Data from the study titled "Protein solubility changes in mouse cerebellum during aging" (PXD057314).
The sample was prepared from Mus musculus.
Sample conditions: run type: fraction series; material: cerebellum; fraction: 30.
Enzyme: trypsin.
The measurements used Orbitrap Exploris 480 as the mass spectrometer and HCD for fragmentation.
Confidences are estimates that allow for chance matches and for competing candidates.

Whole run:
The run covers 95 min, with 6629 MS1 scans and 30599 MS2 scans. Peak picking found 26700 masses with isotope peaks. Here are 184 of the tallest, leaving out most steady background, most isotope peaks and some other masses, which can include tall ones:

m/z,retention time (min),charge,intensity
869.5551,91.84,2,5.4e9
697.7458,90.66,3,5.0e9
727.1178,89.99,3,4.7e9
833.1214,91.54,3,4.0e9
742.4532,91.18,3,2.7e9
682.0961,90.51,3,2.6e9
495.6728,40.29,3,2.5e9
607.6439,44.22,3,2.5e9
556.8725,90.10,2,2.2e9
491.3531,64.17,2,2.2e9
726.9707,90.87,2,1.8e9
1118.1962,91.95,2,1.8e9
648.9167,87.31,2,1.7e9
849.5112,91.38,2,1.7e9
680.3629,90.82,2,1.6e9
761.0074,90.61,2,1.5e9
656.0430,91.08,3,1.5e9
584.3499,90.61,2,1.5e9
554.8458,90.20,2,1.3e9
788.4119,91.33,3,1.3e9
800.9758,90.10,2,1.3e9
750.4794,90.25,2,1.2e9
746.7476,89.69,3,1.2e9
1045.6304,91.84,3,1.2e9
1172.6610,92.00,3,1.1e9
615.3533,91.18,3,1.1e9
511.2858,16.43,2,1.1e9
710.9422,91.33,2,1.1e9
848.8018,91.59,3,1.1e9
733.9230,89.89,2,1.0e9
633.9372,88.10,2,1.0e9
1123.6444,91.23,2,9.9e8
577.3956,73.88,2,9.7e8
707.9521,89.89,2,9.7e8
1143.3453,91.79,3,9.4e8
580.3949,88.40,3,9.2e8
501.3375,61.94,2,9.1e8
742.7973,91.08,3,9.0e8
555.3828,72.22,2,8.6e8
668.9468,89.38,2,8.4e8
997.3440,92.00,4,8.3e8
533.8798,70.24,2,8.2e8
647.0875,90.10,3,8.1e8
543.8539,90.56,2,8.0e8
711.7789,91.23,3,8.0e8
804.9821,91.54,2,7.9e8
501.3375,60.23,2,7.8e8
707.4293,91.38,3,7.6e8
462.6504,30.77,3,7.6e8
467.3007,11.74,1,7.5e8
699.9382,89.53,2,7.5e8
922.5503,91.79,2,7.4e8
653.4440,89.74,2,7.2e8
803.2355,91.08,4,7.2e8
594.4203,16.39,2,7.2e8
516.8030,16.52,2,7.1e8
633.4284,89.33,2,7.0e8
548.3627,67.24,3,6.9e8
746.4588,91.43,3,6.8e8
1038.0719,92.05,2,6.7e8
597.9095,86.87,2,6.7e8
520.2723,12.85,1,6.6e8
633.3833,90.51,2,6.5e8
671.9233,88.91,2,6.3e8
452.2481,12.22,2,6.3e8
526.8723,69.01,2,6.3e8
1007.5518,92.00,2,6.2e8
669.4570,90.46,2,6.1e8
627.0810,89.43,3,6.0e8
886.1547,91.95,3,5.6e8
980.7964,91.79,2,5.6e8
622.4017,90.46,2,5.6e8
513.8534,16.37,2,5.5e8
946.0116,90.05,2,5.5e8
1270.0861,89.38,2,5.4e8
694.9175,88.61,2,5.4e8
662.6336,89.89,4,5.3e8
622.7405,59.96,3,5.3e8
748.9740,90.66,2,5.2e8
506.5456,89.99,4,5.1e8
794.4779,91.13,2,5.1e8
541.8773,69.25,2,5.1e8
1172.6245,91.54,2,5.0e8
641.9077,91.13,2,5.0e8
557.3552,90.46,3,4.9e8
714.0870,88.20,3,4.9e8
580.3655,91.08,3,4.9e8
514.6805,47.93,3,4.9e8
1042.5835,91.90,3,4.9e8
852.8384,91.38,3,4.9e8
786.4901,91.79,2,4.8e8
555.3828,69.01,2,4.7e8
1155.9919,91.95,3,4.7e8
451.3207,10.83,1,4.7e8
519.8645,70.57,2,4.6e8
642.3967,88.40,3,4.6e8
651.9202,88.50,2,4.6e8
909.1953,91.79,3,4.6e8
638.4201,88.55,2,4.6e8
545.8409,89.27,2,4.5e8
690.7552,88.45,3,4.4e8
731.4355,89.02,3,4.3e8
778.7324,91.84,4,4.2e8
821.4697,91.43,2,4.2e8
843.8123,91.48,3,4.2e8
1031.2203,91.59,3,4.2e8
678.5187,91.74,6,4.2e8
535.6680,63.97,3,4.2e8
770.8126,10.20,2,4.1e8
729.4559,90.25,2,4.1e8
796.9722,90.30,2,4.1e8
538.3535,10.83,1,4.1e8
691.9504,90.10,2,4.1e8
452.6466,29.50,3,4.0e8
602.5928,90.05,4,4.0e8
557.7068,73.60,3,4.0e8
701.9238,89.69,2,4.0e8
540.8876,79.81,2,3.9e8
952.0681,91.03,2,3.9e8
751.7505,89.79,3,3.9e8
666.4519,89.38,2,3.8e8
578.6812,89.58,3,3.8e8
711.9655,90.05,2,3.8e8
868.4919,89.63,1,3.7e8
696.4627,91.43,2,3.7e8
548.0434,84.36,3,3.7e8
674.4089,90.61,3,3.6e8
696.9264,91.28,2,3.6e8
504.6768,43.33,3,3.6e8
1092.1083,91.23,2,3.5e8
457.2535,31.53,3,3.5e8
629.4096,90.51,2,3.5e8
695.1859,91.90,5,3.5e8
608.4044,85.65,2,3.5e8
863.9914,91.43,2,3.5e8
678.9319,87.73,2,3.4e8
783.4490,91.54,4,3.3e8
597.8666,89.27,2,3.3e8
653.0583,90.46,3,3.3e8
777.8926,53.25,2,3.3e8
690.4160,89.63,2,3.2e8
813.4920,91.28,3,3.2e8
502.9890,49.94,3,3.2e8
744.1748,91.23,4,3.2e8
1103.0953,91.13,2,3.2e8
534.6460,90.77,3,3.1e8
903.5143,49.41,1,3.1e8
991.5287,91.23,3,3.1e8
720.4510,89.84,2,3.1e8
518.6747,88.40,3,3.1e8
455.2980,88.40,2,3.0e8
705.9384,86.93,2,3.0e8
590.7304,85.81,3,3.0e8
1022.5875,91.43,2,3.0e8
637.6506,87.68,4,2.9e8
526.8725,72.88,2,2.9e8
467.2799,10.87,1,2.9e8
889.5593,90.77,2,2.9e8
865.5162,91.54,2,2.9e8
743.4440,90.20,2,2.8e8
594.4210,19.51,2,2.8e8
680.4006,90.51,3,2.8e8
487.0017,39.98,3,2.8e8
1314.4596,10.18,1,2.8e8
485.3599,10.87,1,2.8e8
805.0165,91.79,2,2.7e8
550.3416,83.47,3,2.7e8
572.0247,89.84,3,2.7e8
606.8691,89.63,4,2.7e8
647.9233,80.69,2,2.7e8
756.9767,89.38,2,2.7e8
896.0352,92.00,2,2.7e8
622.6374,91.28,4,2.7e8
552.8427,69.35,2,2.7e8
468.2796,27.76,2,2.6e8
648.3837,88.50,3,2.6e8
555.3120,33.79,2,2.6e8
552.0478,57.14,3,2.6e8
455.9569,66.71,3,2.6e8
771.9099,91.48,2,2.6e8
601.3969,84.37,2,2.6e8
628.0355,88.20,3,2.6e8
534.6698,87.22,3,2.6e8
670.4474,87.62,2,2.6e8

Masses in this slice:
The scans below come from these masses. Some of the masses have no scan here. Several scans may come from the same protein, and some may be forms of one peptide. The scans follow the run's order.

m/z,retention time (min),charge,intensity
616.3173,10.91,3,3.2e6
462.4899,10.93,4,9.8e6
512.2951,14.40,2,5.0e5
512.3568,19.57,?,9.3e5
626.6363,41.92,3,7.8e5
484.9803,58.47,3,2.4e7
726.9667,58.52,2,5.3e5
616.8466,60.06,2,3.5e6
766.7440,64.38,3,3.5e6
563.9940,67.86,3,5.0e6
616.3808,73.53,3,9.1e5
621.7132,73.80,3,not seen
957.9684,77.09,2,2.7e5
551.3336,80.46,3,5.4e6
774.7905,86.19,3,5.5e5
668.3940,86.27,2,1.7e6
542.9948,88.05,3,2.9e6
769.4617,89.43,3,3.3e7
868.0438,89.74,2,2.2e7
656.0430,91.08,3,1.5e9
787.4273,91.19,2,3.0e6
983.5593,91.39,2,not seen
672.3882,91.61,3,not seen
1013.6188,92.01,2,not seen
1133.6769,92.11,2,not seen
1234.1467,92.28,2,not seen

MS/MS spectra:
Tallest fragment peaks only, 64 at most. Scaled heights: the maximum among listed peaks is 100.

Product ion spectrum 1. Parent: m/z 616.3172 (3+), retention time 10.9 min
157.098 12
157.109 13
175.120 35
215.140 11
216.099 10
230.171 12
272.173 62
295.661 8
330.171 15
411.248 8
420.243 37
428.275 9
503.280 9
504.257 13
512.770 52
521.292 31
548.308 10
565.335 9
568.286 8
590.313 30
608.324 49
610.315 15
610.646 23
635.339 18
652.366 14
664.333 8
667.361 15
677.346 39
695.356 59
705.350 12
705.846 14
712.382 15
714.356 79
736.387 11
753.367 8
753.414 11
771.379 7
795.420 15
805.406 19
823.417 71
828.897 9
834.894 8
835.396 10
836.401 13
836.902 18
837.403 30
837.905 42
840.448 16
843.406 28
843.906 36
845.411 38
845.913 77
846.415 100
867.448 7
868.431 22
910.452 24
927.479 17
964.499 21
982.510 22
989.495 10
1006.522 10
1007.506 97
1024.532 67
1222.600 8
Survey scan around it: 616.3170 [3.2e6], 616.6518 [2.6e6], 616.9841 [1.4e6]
Fragment annotation:
175.12 y1+
272.17 y2+
428.28 y3+
565.34 y4+
652.37 y5+
753.41 y6+
840.45 y7+
927.48 y8+
1024.53 y9+
512.77 y9++
714.36 y13++
420.24 b1+
521.29 b2+
608.32 b3+
695.36 b4+
823.42 b5+
1007.51 b7+
157.11 y1-H2O+
411.25 y3-NH3+
548.31 y4-NH3+
635.34 y5-NH3+
736.39 y6-NH3+
910.45 y8-NH3+
1006.52 y9-H2O+
504.26 y9-NH3++
568.29 y10-NH3++
1222.60 y11-NH3+
705.35 y13-H2O++
705.85 y13-NH3++
503.28 b2-H2O+
590.31 b3-H2O+
677.35 b4-H2O+
805.41 b5-H2O+
989.50 b7-H2O+
667.36 a4+
795.42 a5+
610.32 prec-H2O+++
610.65 prec-NH3+++
216.10 SQ internal
Ranked matches:
1. [TMTpro]-DTSSQPSSTSHRPR (99%)

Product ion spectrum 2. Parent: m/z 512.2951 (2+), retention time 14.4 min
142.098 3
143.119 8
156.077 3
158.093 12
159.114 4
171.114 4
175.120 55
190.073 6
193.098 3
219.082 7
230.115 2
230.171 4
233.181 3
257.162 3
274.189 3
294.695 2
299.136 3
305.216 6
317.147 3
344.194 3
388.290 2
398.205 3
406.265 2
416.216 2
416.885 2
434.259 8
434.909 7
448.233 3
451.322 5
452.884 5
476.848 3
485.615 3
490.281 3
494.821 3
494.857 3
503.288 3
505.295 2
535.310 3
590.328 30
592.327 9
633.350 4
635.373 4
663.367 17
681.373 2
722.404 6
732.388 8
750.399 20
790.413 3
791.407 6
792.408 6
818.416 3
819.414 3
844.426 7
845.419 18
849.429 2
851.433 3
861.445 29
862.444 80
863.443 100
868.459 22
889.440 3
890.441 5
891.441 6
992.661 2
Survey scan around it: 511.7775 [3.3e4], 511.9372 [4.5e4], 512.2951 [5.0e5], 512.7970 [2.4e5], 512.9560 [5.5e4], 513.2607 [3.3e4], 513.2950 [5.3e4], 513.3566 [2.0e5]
Fragment annotation:
175.12 y1+
274.19 y2+
590.33 y6+
434.26 b1+
535.31 b2+
592.33 b3+
663.37 b4+
750.40 b5+
158.09 y1-NH3+
257.16 y2-NH3+
344.19 y3-NH3+
732.39 b5-H2O+
406.27 a1+
635.37 a4+
722.40 a5+
503.29 prec-H2O++
230.12 TGA internal
317.15 TGAS internal
305.22 intact tag
Ranked matches:
1. [TMTpro]-ETGASVR (98%)

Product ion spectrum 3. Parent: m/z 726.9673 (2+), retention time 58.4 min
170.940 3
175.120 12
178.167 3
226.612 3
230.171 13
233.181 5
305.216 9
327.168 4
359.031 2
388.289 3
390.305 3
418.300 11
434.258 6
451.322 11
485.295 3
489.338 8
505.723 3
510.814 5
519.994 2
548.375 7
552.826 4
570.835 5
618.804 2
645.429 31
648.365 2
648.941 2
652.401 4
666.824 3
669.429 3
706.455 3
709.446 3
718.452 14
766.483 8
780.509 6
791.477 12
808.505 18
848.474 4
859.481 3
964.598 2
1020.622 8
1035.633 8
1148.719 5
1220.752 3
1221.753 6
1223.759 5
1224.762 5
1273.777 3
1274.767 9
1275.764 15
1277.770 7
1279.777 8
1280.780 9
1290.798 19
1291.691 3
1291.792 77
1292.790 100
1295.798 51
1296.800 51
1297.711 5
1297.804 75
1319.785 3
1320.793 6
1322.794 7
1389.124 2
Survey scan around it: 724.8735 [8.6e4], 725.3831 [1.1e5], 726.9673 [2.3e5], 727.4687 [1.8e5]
Fragment annotation:
451.32 y1+
548.38 y2+
645.43 y3+
964.60 y5+
1035.63 y6+
418.30 b1+
489.34 b2+
652.40 b3+
808.51 b4+
791.48 b4-NH3+
390.31 a1+
780.51 a4+
718.45 prec-NH3++
305.22 intact tag
Ranked matches:
1. [TMTpro]-LAYRPPK[TMTpro] (99%)

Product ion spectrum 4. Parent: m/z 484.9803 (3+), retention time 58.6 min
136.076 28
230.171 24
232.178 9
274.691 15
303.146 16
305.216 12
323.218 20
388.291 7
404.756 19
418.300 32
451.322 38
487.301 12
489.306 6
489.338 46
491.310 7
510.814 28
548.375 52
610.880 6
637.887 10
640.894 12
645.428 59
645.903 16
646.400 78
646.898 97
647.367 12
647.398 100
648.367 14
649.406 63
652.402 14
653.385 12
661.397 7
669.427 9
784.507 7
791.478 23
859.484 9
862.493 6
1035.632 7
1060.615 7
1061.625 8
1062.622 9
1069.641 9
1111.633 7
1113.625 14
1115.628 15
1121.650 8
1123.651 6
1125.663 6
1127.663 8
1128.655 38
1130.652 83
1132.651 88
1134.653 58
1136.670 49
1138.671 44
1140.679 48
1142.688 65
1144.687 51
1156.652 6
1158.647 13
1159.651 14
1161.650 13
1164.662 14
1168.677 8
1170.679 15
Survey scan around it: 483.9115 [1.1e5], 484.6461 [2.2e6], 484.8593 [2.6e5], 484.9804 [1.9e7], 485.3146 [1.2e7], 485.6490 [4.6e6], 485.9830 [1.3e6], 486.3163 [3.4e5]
The same neutral mass as scan 3, in a different charge state and at about the same time. The peaks in common include that scan's b1+, b2+, b3+, y1+, y2+, y3+ and y6+.
Fragment annotation:
451.32 y1+
548.38 y2+
274.69 y2++
645.43 y3+
323.22 y3++
1035.63 y6+
418.30 b1+
489.34 b2+
652.40 b3+
404.76 b4++
784.51 y4-NH3+
791.48 b4-NH3+
136.08 Y immonium
305.22 intact tag
Ranked matches:
1. [TMTpro]-LAYRPPK[TMTpro] (99%)

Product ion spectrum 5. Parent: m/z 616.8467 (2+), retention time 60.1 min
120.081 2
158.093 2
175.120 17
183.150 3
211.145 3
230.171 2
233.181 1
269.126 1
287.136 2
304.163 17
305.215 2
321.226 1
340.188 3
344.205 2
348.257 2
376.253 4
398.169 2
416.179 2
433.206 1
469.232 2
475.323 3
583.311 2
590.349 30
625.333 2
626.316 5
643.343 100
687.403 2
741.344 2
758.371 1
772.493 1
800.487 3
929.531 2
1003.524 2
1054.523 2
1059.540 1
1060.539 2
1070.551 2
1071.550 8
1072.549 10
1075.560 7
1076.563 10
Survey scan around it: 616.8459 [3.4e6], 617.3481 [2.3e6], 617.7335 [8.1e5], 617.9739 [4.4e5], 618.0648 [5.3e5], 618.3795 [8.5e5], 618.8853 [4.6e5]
Fragment annotation:
175.12 y1+
304.16 y2+
433.21 y3+
643.34 y5+
758.37 y6+
376.25 b1+
475.32 b2+
590.35 b3+
687.40 b4+
800.49 b5+
929.53 b6+
158.09 y1-NH3+
287.14 y2-NH3+
416.18 y3-NH3+
625.33 y5-H2O+
626.32 y5-NH3+
741.34 y6-NH3+
348.26 a1+
772.49 a5+
183.15 PL-CO internal
211.15 PL internal
340.19 PLE internal
469.23 PLEE internal
305.22 intact tag
Ranked matches:
1. [TMTpro]-AVDPLEER (99%)

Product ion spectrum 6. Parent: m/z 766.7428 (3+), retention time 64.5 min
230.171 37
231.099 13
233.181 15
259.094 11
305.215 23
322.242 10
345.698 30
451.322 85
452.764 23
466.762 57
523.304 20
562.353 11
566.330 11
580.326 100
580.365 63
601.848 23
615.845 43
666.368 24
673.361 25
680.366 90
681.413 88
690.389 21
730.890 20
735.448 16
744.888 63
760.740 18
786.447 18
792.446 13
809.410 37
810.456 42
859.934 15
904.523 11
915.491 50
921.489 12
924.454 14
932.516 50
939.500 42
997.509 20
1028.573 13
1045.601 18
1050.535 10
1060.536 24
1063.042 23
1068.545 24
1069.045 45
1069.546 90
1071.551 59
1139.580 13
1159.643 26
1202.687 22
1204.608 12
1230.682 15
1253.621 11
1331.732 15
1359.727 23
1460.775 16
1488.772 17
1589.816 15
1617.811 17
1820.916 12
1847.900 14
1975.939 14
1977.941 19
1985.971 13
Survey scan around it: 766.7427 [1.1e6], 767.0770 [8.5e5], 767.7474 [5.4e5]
Fragment annotation:
451.32 y1+
580.37 y2+
681.41 y3+
810.46 y4+
939.50 y5+
1068.55 y6+
1139.58 y7+
1253.62 y8+
690.39 b3+
345.70 b3++
932.52 b5+
466.76 b5++
1045.60 b6+
523.30 b6++
1159.64 b7+
580.33 b7++
1230.68 b8+
615.85 b8++
1359.73 b9+
680.37 b9++
1488.77 b10+
744.89 b10++
1617.81 b11+
809.41 b11++
859.93 b12++
1847.90 b13+
924.45 b13++
562.35 y2-H2O+
792.45 y4-H2O+
921.49 y5-H2O+
1050.54 y6-H2O+
673.36 b3-NH3+
786.45 b4-NH3+
915.49 b5-NH3+
1028.57 b6-NH3+
904.52 a5+
1202.69 a8+
1331.73 a9+
1460.78 a10+
1589.82 a11+
760.74 prec-H2O+++
231.10 ET internal
259.09 EE internal
305.22 intact tag
Ranked matches:
1. [TMTpro]-NRDLEINAEEETEK[TMTpro] (99%)

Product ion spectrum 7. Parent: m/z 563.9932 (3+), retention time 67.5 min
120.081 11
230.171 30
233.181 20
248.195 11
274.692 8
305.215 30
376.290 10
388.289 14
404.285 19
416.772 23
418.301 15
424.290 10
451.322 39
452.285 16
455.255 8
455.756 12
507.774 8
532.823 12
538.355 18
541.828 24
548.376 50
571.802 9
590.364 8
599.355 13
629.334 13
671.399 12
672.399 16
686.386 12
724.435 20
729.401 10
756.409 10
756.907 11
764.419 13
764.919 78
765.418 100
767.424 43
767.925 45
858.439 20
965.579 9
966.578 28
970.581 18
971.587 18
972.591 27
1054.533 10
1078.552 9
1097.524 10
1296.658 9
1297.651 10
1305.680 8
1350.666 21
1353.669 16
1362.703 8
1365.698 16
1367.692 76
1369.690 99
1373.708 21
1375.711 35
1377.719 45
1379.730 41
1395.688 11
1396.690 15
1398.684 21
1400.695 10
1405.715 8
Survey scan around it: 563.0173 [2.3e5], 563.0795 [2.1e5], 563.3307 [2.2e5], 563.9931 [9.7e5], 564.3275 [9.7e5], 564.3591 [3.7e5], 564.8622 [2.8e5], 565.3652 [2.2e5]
Fragment annotation:
451.32 y1+
548.38 y2+
274.69 y2++
416.77 y5++
452.29 b1+
599.36 b2+
686.39 b3+
858.44 b5+
507.77 b6++
571.80 b8++
1054.53 b7-NH3+
424.29 a1+
120.08 F immonium
305.22 intact tag
Ranked matches:
1. [TMTpro]-FFSGDRGAPK[TMTpro] (99%)

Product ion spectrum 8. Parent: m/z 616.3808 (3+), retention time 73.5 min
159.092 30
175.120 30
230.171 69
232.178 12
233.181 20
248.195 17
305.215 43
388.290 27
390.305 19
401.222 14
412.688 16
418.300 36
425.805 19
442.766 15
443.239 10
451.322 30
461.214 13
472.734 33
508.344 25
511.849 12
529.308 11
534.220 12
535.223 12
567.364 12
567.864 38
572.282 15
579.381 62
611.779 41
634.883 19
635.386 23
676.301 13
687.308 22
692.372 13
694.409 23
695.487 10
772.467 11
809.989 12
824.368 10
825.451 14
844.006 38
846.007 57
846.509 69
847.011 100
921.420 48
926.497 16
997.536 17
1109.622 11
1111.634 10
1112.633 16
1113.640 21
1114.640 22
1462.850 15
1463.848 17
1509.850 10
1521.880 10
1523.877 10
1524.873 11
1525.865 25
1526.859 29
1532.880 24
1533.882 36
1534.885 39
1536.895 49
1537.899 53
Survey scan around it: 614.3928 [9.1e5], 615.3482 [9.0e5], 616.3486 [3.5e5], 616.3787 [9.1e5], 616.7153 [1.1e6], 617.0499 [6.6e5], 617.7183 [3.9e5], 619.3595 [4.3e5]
Fragment annotation:
451.32 y1+
508.34 y2+
579.38 y3+
694.41 y4+
825.45 y5+
926.50 y6+
997.54 y7+
418.30 b1+
425.81 b2++
511.85 b4++
634.88 b6++
390.31 a1+
305.22 intact tag
635.39 b6++ isotope
Ranked matches:
1. [TMTpro]-LK[TMTpro]ATMDAGK[TMTpro] (99%)

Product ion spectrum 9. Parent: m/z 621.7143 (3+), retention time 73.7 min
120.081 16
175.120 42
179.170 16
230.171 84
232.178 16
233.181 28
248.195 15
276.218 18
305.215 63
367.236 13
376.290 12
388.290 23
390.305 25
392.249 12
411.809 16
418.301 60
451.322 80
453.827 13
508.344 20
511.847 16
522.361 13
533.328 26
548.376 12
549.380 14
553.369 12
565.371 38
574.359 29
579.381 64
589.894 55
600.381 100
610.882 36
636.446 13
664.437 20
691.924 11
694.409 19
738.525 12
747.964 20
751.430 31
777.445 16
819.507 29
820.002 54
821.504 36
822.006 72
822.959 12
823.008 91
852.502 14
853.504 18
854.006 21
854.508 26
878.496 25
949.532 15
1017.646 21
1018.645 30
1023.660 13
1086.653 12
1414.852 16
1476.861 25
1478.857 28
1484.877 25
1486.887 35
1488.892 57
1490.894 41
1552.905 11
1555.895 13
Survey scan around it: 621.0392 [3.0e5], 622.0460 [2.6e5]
Relative to scan 8, this peptide measures about 16.00 Da heavier. Recurring here: scan 8's b1+, b4++, y1+, y2+, y3+ and y4+.
Fragment annotation:
451.32 y1+
508.34 y2+
579.38 y3+
694.41 y4+
418.30 b1+
511.85 b4++
777.45 y5-CH4SO+
878.50 y6-CH4SO+
949.53 y7-CH4SO+
390.31 a1+
600.38 prec-CH4SO+++
305.22 intact tag
Ranked matches:
1. [TMTpro]-LK[TMTpro]ATM[Oxidation]DAGK[TMTpro] (99%)

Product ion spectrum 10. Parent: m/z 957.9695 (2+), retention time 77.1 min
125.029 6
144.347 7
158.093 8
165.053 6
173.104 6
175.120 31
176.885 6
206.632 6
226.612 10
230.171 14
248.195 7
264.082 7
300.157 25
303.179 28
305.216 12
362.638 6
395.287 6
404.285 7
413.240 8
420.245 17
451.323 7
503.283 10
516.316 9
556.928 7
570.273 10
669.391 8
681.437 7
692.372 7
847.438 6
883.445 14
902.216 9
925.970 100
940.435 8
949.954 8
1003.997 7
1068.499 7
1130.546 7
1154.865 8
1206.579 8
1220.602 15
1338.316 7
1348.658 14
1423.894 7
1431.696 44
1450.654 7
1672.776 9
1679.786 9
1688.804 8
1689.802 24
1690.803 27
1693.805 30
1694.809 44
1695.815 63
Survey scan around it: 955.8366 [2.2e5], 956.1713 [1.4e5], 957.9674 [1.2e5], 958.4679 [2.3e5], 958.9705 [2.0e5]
Fragment annotation:
175.12 y1+
516.32 y4+
847.44 y7+
1220.60 y11+
1348.66 y12+
420.25 b1+
940.44 b6+
1068.50 b7+
158.09 y1-NH3+
1431.70 y13-CH4SO+
503.28 b2-CH4SO+
1206.58 b9-CH4SO+
925.97 prec-CH4SO++
305.22 intact tag
Ranked matches:
1. [TMTpro]-DM[Oxidation]QGSTQAMEEIVR (90%)

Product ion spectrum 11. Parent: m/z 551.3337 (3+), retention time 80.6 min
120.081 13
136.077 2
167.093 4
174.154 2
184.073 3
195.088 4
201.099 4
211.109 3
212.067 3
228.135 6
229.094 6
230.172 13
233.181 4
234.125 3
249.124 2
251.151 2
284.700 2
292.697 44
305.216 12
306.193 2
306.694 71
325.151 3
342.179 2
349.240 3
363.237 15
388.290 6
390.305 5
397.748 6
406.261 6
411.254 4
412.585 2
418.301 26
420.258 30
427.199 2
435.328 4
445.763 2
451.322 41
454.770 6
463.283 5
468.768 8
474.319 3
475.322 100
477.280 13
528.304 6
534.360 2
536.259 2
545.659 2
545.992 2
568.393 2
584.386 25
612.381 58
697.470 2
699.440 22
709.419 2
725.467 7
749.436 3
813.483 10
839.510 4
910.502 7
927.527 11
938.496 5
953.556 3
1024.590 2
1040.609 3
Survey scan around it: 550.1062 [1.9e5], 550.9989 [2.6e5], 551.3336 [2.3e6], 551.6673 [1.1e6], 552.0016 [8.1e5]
Fragment annotation:
451.32 y1+
699.44 y3+
813.48 y4+
927.53 y5+
1040.61 y6+
418.30 b1+
475.32 b2+
612.38 b3+
306.69 b3++
725.47 b4+
363.24 b4++
839.51 b5+
420.26 b5++
953.56 b6+
477.28 b6++
534.36 y2-H2O+
910.50 y5-NH3+
411.25 b5-H2O++
468.77 b6-NH3++
390.31 a1+
584.39 a3+
697.47 a4+
545.66 prec-NH3+++
167.09 GH-CO internal
195.09 GH internal
201.10 NN-CO internal
228.14 LN internal
229.09 NN internal
249.12 FT internal
251.15 HL internal
342.18 LNN internal
120.08 F immonium
305.22 intact tag
545.99 prec-NH3+++ isotope
Ranked matches:
1. [TMTpro]-LGHLNNFTK[TMTpro] (99%)

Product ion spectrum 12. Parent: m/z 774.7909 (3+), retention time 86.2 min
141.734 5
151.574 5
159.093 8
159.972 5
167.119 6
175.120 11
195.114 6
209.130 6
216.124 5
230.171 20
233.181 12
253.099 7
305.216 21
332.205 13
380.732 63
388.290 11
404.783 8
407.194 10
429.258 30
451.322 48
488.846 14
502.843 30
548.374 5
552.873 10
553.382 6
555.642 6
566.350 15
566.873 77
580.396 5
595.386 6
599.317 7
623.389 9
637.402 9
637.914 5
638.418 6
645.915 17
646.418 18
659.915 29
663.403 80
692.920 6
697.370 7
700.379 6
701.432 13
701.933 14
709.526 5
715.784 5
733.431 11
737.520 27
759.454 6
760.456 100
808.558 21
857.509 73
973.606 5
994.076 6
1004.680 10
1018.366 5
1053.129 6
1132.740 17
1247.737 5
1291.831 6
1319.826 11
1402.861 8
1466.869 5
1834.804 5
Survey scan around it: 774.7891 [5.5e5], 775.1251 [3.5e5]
Fragment annotation:
451.32 y1+
566.35 y2+
663.40 y3+
332.21 y3++
760.46 y4+
380.73 y4++
857.51 y5+
429.26 y5++
737.52 b1+
808.56 b2+
404.78 b2++
1004.68 b4+
502.84 b4++
1132.74 b5+
566.87 b5++
659.92 b6++
733.43 b7++
700.38 y9-H2O++
709.53 a1+
167.12 PP-CO internal
195.11 PP internal
407.19 PPPD internal
159.09 W immonium
305.22 intact tag
Ranked matches:
1. [TMTpro]-K[TMTpro]APVQWM[Oxidation]PPPDK[TMTpro] (99%)

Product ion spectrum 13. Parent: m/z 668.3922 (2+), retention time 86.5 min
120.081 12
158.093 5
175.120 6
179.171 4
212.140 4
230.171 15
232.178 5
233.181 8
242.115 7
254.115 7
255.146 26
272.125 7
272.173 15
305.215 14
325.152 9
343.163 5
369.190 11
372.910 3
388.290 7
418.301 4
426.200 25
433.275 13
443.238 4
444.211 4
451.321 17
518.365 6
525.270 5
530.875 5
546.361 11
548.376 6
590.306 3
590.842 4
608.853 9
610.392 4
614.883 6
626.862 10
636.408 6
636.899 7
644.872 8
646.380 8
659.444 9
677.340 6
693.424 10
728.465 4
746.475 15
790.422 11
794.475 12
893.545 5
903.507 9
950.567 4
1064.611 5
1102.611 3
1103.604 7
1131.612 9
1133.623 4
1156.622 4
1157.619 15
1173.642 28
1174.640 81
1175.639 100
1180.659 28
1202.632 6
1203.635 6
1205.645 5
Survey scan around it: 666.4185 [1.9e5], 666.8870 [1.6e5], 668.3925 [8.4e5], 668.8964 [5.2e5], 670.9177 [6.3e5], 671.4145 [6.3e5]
Fragment annotation:
175.12 y1+
272.17 y2+
443.24 y4+
590.31 y5+
677.34 y6+
790.42 y7+
903.51 y8+
433.28 b1+
546.36 b2+
659.44 b3+
746.48 b4+
893.55 b5+
950.57 b6+
1064.61 b7+
158.09 y1-NH3+
255.15 y2-NH3+
369.19 y3-NH3+
728.47 b4-H2O+
518.37 a2+
120.08 F immonium
305.22 intact tag
Ranked matches:
1. [TMTpro]-QLLSFGNPR (99%)

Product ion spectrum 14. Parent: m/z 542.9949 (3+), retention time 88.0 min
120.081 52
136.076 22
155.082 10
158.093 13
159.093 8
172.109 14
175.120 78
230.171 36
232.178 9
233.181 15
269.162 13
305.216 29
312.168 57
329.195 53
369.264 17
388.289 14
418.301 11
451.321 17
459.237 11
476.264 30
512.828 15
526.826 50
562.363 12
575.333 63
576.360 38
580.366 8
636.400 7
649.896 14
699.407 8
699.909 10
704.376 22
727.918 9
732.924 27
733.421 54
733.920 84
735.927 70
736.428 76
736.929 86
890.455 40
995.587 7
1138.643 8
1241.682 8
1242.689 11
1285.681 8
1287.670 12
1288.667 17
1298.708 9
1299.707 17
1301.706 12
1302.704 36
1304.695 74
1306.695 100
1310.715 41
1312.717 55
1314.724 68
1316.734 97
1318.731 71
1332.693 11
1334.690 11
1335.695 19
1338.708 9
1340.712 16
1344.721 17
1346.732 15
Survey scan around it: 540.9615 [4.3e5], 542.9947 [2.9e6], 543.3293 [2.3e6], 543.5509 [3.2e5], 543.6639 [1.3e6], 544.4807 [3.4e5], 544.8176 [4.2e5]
Fragment annotation:
175.12 y1+
329.20 y3+
476.26 y4+
575.33 y5+
704.38 y6+
890.46 y7+
369.26 b1++
526.83 b3++
576.36 b4++
649.90 b5++
158.09 y1-NH3+
312.17 y3-NH3+
459.24 y4-NH3+
120.08 F immonium
159.09 W immonium
305.22 intact tag
Ranked matches:
1. [TMTpro]-K[TMTpro]WEVFPGR (99%)

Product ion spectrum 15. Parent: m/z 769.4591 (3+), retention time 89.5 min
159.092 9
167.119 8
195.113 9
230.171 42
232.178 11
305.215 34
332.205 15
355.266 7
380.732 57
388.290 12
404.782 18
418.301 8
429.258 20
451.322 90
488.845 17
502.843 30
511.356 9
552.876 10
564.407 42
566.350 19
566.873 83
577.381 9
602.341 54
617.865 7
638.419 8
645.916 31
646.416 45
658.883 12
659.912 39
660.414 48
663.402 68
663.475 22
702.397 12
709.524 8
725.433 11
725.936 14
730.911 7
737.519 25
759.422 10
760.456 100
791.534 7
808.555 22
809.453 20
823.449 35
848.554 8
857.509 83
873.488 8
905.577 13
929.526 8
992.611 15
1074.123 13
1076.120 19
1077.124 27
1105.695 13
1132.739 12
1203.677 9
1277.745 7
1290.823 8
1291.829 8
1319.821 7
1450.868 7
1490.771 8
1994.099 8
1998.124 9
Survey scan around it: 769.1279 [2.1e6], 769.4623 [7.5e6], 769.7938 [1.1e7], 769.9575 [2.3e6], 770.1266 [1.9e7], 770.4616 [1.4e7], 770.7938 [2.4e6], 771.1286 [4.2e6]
Compared with scan 12, this peptide measures about 16.00 Da lighter. The peaks in common include that scan's y1+, y2+, y3+, y3++, y4+, y4++, y5+ and y5++. Moved by the same mass, divided by the ion's charge: that scan's b7++ to 725.43.
Fragment annotation:
451.32 y1+
566.35 y2+
663.40 y3+
332.21 y3++
760.46 y4+
380.73 y4++
857.51 y5+
429.26 y5++
737.52 b1+
808.56 b2+
404.78 b2++
502.84 b4++
1132.74 b5+
566.87 b5++
659.91 b6++
725.43 b7++
791.53 b2-NH3+
709.52 a1+
167.12 PP-CO internal
195.11 PP internal
159.09 W immonium
305.22 intact tag
660.41 b6++ isotope
725.94 b7++ isotope
Ranked matches:
1. [TMTpro]-K[TMTpro]APVQWMPPPDK[TMTpro] (99%)

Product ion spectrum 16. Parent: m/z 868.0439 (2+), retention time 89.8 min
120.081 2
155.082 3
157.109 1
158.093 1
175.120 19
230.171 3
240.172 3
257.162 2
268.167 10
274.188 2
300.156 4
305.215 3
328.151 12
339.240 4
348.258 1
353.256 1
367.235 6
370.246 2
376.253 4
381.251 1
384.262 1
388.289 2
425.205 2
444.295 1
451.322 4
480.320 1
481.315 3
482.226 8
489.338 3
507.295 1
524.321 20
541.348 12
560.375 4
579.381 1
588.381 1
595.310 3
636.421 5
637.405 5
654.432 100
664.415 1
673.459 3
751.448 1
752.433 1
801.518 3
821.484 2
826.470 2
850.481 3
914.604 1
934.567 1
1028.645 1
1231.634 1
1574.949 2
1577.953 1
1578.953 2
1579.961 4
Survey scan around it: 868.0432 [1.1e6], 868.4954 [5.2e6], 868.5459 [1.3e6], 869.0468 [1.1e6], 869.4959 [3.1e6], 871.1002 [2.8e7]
Fragment annotation:
451.32 y1+
579.38 y2+
821.48 y4+
934.57 y5+
376.25 b1+
489.34 b2+
560.38 b3+
673.46 b4+
801.52 b5+
914.60 b6+
1028.65 b7+
348.26 a1+
305.22 intact tag
Ranked matches:
1. [TMTpro]-ALALQLNQQK[TMTpro] (90%)

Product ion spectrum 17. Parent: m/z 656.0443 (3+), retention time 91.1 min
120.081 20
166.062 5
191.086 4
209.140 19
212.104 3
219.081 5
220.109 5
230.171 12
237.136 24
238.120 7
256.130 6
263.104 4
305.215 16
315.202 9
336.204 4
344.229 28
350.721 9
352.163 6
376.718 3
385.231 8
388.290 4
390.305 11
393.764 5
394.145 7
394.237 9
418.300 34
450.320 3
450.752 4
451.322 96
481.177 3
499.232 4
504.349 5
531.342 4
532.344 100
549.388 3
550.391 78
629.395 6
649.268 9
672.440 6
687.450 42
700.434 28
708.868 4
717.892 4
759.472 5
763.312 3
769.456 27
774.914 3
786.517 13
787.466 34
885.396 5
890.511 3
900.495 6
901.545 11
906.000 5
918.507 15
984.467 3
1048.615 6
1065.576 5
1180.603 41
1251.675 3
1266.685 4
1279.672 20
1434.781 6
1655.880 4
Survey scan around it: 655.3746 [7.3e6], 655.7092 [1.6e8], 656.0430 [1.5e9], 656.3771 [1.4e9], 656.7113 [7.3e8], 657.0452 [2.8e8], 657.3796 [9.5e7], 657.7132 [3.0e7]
Fragment annotation:
451.32 y1+
550.39 y2+
687.45 y3+
344.23 y3++
786.52 y4+
393.76 y4++
901.55 y5+
1048.62 y6+
1266.69 y8+
1434.78 y10+
717.89 y10++
774.91 y11++
418.30 b1+
532.34 b2+
629.40 b3+
700.43 b4+
787.47 b5+
918.51 b6+
1065.58 b7+
1180.60 b8+
1279.67 b9+
708.87 b10++
769.46 b5-H2O+
900.50 b6-H2O+
390.31 a1+
504.35 a2+
672.44 a4+
759.47 a5+
890.51 a6+
1251.68 a9+
191.09 SM-CO internal
209.14 VH-CO internal
212.10 NP internal
219.08 SM internal
237.14 VH internal
238.12 PAS-H2O internal
256.13 PAS internal
263.10 FD internal
336.20 VHV internal
352.16 DVH internal
394.15 MFD internal
481.18 SMFD internal
499.23 FDVH internal
649.27 PASMFD internal
120.08 F immonium
305.22 intact tag
Ranked matches:
1. [TMTpro]-INPASMFDVHVK[TMTpro] (99%)

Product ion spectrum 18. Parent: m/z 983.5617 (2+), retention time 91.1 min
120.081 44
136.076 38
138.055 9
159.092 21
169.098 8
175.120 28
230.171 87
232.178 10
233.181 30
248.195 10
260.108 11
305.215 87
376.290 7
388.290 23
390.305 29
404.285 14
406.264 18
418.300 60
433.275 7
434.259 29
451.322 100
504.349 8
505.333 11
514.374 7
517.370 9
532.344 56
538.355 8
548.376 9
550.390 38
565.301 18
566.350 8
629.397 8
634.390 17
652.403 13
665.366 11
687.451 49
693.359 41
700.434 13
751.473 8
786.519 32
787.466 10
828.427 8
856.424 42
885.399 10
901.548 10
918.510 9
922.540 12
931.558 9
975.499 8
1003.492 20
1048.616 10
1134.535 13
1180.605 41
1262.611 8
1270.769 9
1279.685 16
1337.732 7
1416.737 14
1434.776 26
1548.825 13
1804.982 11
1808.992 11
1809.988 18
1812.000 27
Same neutral mass as scan 17, in a different charge state and at about the same time. Recurring here: scan 17's b9+, y1+, y2+, y3+, y4+, y5+, y6+ and y10+.
Fragment annotation:
451.32 y1+
550.39 y2+
687.45 y3+
786.52 y4+
901.55 y5+
1048.62 y6+
1337.73 y9+
1434.78 y10+
1548.83 y11+
418.30 b1+
532.34 b2+
629.40 b3+
700.43 b4+
787.47 b5+
918.51 b6+
1180.61 b8+
1279.69 b9+
1416.74 b10+
390.31 a1+
504.35 a2+
169.10 PA internal
120.08 F immonium
305.22 intact tag
Ranked matches:
1. [TMTpro]-INPASMFDVHVK[TMTpro] (99%)

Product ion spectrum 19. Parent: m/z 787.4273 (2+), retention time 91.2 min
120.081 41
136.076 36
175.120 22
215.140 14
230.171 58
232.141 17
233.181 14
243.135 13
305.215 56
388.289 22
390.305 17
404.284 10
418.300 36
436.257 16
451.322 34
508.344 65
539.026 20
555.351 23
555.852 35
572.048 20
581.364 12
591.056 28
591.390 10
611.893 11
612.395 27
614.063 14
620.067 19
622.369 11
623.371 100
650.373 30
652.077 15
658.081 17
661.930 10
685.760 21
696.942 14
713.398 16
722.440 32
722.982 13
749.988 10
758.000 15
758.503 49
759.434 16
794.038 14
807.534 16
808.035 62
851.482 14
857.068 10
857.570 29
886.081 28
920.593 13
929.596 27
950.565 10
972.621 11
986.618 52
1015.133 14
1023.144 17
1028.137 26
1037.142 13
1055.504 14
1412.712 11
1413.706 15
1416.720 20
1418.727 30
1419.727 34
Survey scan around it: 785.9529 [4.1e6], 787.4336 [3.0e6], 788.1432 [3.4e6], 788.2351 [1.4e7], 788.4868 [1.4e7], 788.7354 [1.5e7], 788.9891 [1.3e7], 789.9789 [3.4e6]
Fragment annotation:
175.12 y1+
232.14 y2+
1055.50 y9+
418.30 b1+
390.31 a1+
136.08 Y immonium
305.22 intact tag
Ranked matches:
1. [TMTpro]-LTPTMMLYSGR (50%)
2. other (50%)

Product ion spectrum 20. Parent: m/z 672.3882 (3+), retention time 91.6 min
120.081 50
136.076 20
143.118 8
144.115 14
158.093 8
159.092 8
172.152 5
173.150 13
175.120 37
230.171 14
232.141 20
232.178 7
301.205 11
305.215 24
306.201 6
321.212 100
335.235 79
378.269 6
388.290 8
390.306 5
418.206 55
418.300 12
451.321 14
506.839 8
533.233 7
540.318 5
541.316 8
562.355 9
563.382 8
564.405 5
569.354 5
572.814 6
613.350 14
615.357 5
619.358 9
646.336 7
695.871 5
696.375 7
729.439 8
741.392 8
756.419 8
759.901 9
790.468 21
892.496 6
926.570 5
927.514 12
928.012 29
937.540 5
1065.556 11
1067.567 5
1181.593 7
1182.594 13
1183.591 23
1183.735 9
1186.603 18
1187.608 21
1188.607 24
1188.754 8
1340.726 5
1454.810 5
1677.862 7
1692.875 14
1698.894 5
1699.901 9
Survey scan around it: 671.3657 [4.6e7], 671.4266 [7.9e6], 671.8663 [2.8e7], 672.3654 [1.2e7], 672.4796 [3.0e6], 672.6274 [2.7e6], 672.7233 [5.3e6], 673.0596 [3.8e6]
Fragment annotation:
175.12 y1+
232.14 y2+
418.21 y4+
533.23 y5+
613.35 y8++
1340.73 y9+
562.36 b3+
790.47 b5+
937.54 b6+
158.09 y1-NH3+
120.08 F immonium
305.22 intact tag
Ranked matches:
1. [TMTpro]-GSLLDFLK[TMTpro]DGEGR (99%)

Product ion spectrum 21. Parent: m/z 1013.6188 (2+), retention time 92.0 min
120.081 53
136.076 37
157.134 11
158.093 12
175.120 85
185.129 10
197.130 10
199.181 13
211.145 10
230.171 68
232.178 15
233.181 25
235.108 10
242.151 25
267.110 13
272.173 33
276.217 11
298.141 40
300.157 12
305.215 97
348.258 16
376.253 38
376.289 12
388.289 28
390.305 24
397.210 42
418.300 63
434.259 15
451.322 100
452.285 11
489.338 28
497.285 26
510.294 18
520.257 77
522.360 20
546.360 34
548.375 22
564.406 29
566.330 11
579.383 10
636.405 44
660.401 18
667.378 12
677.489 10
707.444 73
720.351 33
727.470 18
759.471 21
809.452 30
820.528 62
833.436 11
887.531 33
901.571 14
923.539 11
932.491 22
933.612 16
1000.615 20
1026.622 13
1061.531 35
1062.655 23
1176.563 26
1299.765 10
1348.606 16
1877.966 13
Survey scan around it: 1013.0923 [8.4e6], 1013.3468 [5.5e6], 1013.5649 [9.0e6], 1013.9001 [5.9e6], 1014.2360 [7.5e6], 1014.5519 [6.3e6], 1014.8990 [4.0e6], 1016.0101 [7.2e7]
Fragment annotation:
451.32 y1+
564.41 y2+
727.47 y3+
1026.62 y6+
418.30 b1+
546.36 b2+
660.40 b3+
759.47 b4+
887.53 b5+
1000.62 b6+
1299.77 b9+
390.31 a1+
300.16 ALD internal
136.08 Y immonium
305.22 intact tag
Ranked matches:
1. [TMTpro]-LQNVQIALDYLK[TMTpro] (99%)

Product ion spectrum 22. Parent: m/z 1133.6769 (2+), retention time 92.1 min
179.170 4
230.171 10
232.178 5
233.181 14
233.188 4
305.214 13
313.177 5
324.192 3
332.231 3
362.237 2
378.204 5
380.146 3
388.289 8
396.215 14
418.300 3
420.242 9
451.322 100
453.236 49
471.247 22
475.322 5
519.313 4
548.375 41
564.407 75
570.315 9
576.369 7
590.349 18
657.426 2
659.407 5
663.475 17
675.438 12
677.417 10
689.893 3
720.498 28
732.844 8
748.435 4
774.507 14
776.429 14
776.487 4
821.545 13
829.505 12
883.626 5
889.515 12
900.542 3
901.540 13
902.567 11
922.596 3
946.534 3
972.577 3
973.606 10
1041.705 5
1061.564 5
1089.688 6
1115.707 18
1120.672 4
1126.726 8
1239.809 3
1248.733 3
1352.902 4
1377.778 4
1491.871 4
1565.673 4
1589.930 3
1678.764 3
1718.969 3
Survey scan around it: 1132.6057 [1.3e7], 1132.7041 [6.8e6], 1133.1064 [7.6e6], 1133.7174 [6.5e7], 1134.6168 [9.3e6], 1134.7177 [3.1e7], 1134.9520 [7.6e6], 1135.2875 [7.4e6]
Fragment annotation:
451.32 y1+
548.38 y2+
677.42 y3+
776.49 y4+
362.24 b1+
475.32 b2+
576.37 b3+
675.44 b4+
774.51 b5+
902.57 b6+
973.61 b7+
1120.67 b8+
1248.73 b9+
1377.78 b10+
1589.93 b12+
1718.97 b13+
659.41 y3-H2O+
657.43 b4-H2O+
471.25 ELVE internal
305.21 intact tag
Ranked matches:
1. [TMTpro]-GLTVVQAFQELVEPK[TMTpro] (99%)

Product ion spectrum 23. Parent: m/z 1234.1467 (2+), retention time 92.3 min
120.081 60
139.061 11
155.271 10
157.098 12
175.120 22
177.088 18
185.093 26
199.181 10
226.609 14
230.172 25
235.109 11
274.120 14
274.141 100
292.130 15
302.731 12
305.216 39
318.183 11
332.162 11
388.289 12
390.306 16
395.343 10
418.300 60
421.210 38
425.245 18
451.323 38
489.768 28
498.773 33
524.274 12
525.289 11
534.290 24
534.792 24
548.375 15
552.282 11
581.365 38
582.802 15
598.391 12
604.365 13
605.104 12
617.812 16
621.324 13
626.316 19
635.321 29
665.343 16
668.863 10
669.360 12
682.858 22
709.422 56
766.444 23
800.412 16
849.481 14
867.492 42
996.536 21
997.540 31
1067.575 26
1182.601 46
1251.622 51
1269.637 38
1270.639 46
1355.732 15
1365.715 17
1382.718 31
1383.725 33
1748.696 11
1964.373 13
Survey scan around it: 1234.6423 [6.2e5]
Fragment annotation:
177.09 y2+
274.14 y3+
421.21 y4+
534.29 y5+
418.30 b1+
581.37 b2+
709.42 b3+
766.44 b4+
867.49 b5+
996.54 b6+
1067.58 b7+
1182.60 b8+
1269.64 b9+
1382.72 b10+
849.48 b5-H2O+
1251.62 b9-H2O+
390.31 a1+
157.10 PS-CO internal
185.09 PS internal
235.11 FS internal
292.13 YQ internal
318.18 GFL internal
332.16 FPS internal
120.08 F immonium
305.22 intact tag
1270.64 b9+ isotope
1383.73 b10+ isotope
Ranked matches:
1. [TMTpro]-IYQGTEADSIFSGFLIFPSA (99%)

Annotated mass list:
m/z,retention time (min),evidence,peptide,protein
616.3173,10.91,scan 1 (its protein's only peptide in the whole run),[TMTpro]-DTSSQPSSTSHRPR,Wdfy3 (rests on one peptide)
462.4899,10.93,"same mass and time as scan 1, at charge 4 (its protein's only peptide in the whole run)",[TMTpro]-DTSSQPSSTSHRPR,Wdfy3 (rests on one peptide)
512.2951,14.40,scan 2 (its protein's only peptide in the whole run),[TMTpro]-ETGASVR,Nvl (rests on one peptide)
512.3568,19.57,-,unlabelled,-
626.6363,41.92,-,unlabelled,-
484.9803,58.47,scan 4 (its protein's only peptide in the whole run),[TMTpro]-LAYRPPK[TMTpro],Cyc1 (rests on one peptide)
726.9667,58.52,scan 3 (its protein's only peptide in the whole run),[TMTpro]-LAYRPPK[TMTpro],Cyc1 (rests on one peptide)
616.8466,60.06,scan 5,[TMTpro]-AVDPLEER,Ank3
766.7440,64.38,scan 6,[TMTpro]-NRDLEINAEEETEK[TMTpro],Ank3
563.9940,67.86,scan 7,[TMTpro]-FFSGDRGAPK[TMTpro],Mbp
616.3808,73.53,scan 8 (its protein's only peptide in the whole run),[TMTpro]-LK[TMTpro]ATMDAGK[TMTpro],Ak2 (rests on one peptide)
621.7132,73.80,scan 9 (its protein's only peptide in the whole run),[TMTpro]-LK[TMTpro]ATM[Oxidation]DAGK[TMTpro],Ak2 (rests on one peptide)
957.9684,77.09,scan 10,[TMTpro]-DM[Oxidation]QGSTQAMEEIVR,Dst
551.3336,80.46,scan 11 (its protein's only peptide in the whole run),[TMTpro]-LGHLNNFTK[TMTpro],Rictor (rests on one peptide)
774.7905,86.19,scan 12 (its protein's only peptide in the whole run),[TMTpro]-K[TMTpro]APVQWM[Oxidation]PPPDK[TMTpro],Kctd8 (rests on one peptide)
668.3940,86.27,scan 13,[TMTpro]-QLLSFGNPR,Fyn
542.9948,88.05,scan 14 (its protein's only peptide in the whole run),[TMTpro]-K[TMTpro]WEVFPGR,Zdhhc14 (or a close relative) (rests on one peptide)
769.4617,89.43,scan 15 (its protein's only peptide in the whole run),[TMTpro]-K[TMTpro]APVQWMPPPDK[TMTpro],Kctd8 (rests on one peptide)
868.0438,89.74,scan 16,[TMTpro]-ALALQLNQQK[TMTpro],Dst
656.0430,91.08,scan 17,[TMTpro]-INPASMFDVHVK[TMTpro],Pygb
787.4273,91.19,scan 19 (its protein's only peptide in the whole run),[TMTpro]-LTPTMMLYSGR (only a guess),"Bckdk, if the peptide is right (rests on one peptide)"
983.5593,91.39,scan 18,[TMTpro]-INPASMFDVHVK[TMTpro],Pygb
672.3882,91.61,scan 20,[TMTpro]-GSLLDFLK[TMTpro]DGEGR,Fyn
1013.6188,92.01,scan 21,[TMTpro]-LQNVQIALDYLK[TMTpro],Dst
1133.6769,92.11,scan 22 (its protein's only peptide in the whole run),[TMTpro]-GLTVVQAFQELVEPK[TMTpro],Fdps (rests on one peptide)
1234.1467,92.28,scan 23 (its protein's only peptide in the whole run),[TMTpro]-IYQGTEADSIFSGFLIFPSA,C1qa (rests on one peptide)

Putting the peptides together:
- Scans 5 and 6: 2 peptides of 480-kDa ankyrinG (Ank3, W6PPR4). These scans cover residues 11-24 and 2761-2768 of its 4332 residues.
- Scans 10, 16 and 21: 3 peptides of Dystonin (Dst, Q91ZU6). These scans cover residues 93-104, 1325-1334 and 3618-3631 of its 7393 residues.
- Scans 13 and 20: 2 peptides of Tyrosine-protein kinase Fyn (Fyn, P39688). These scans cover residues 162-170 and 348-360 of its 537 residues.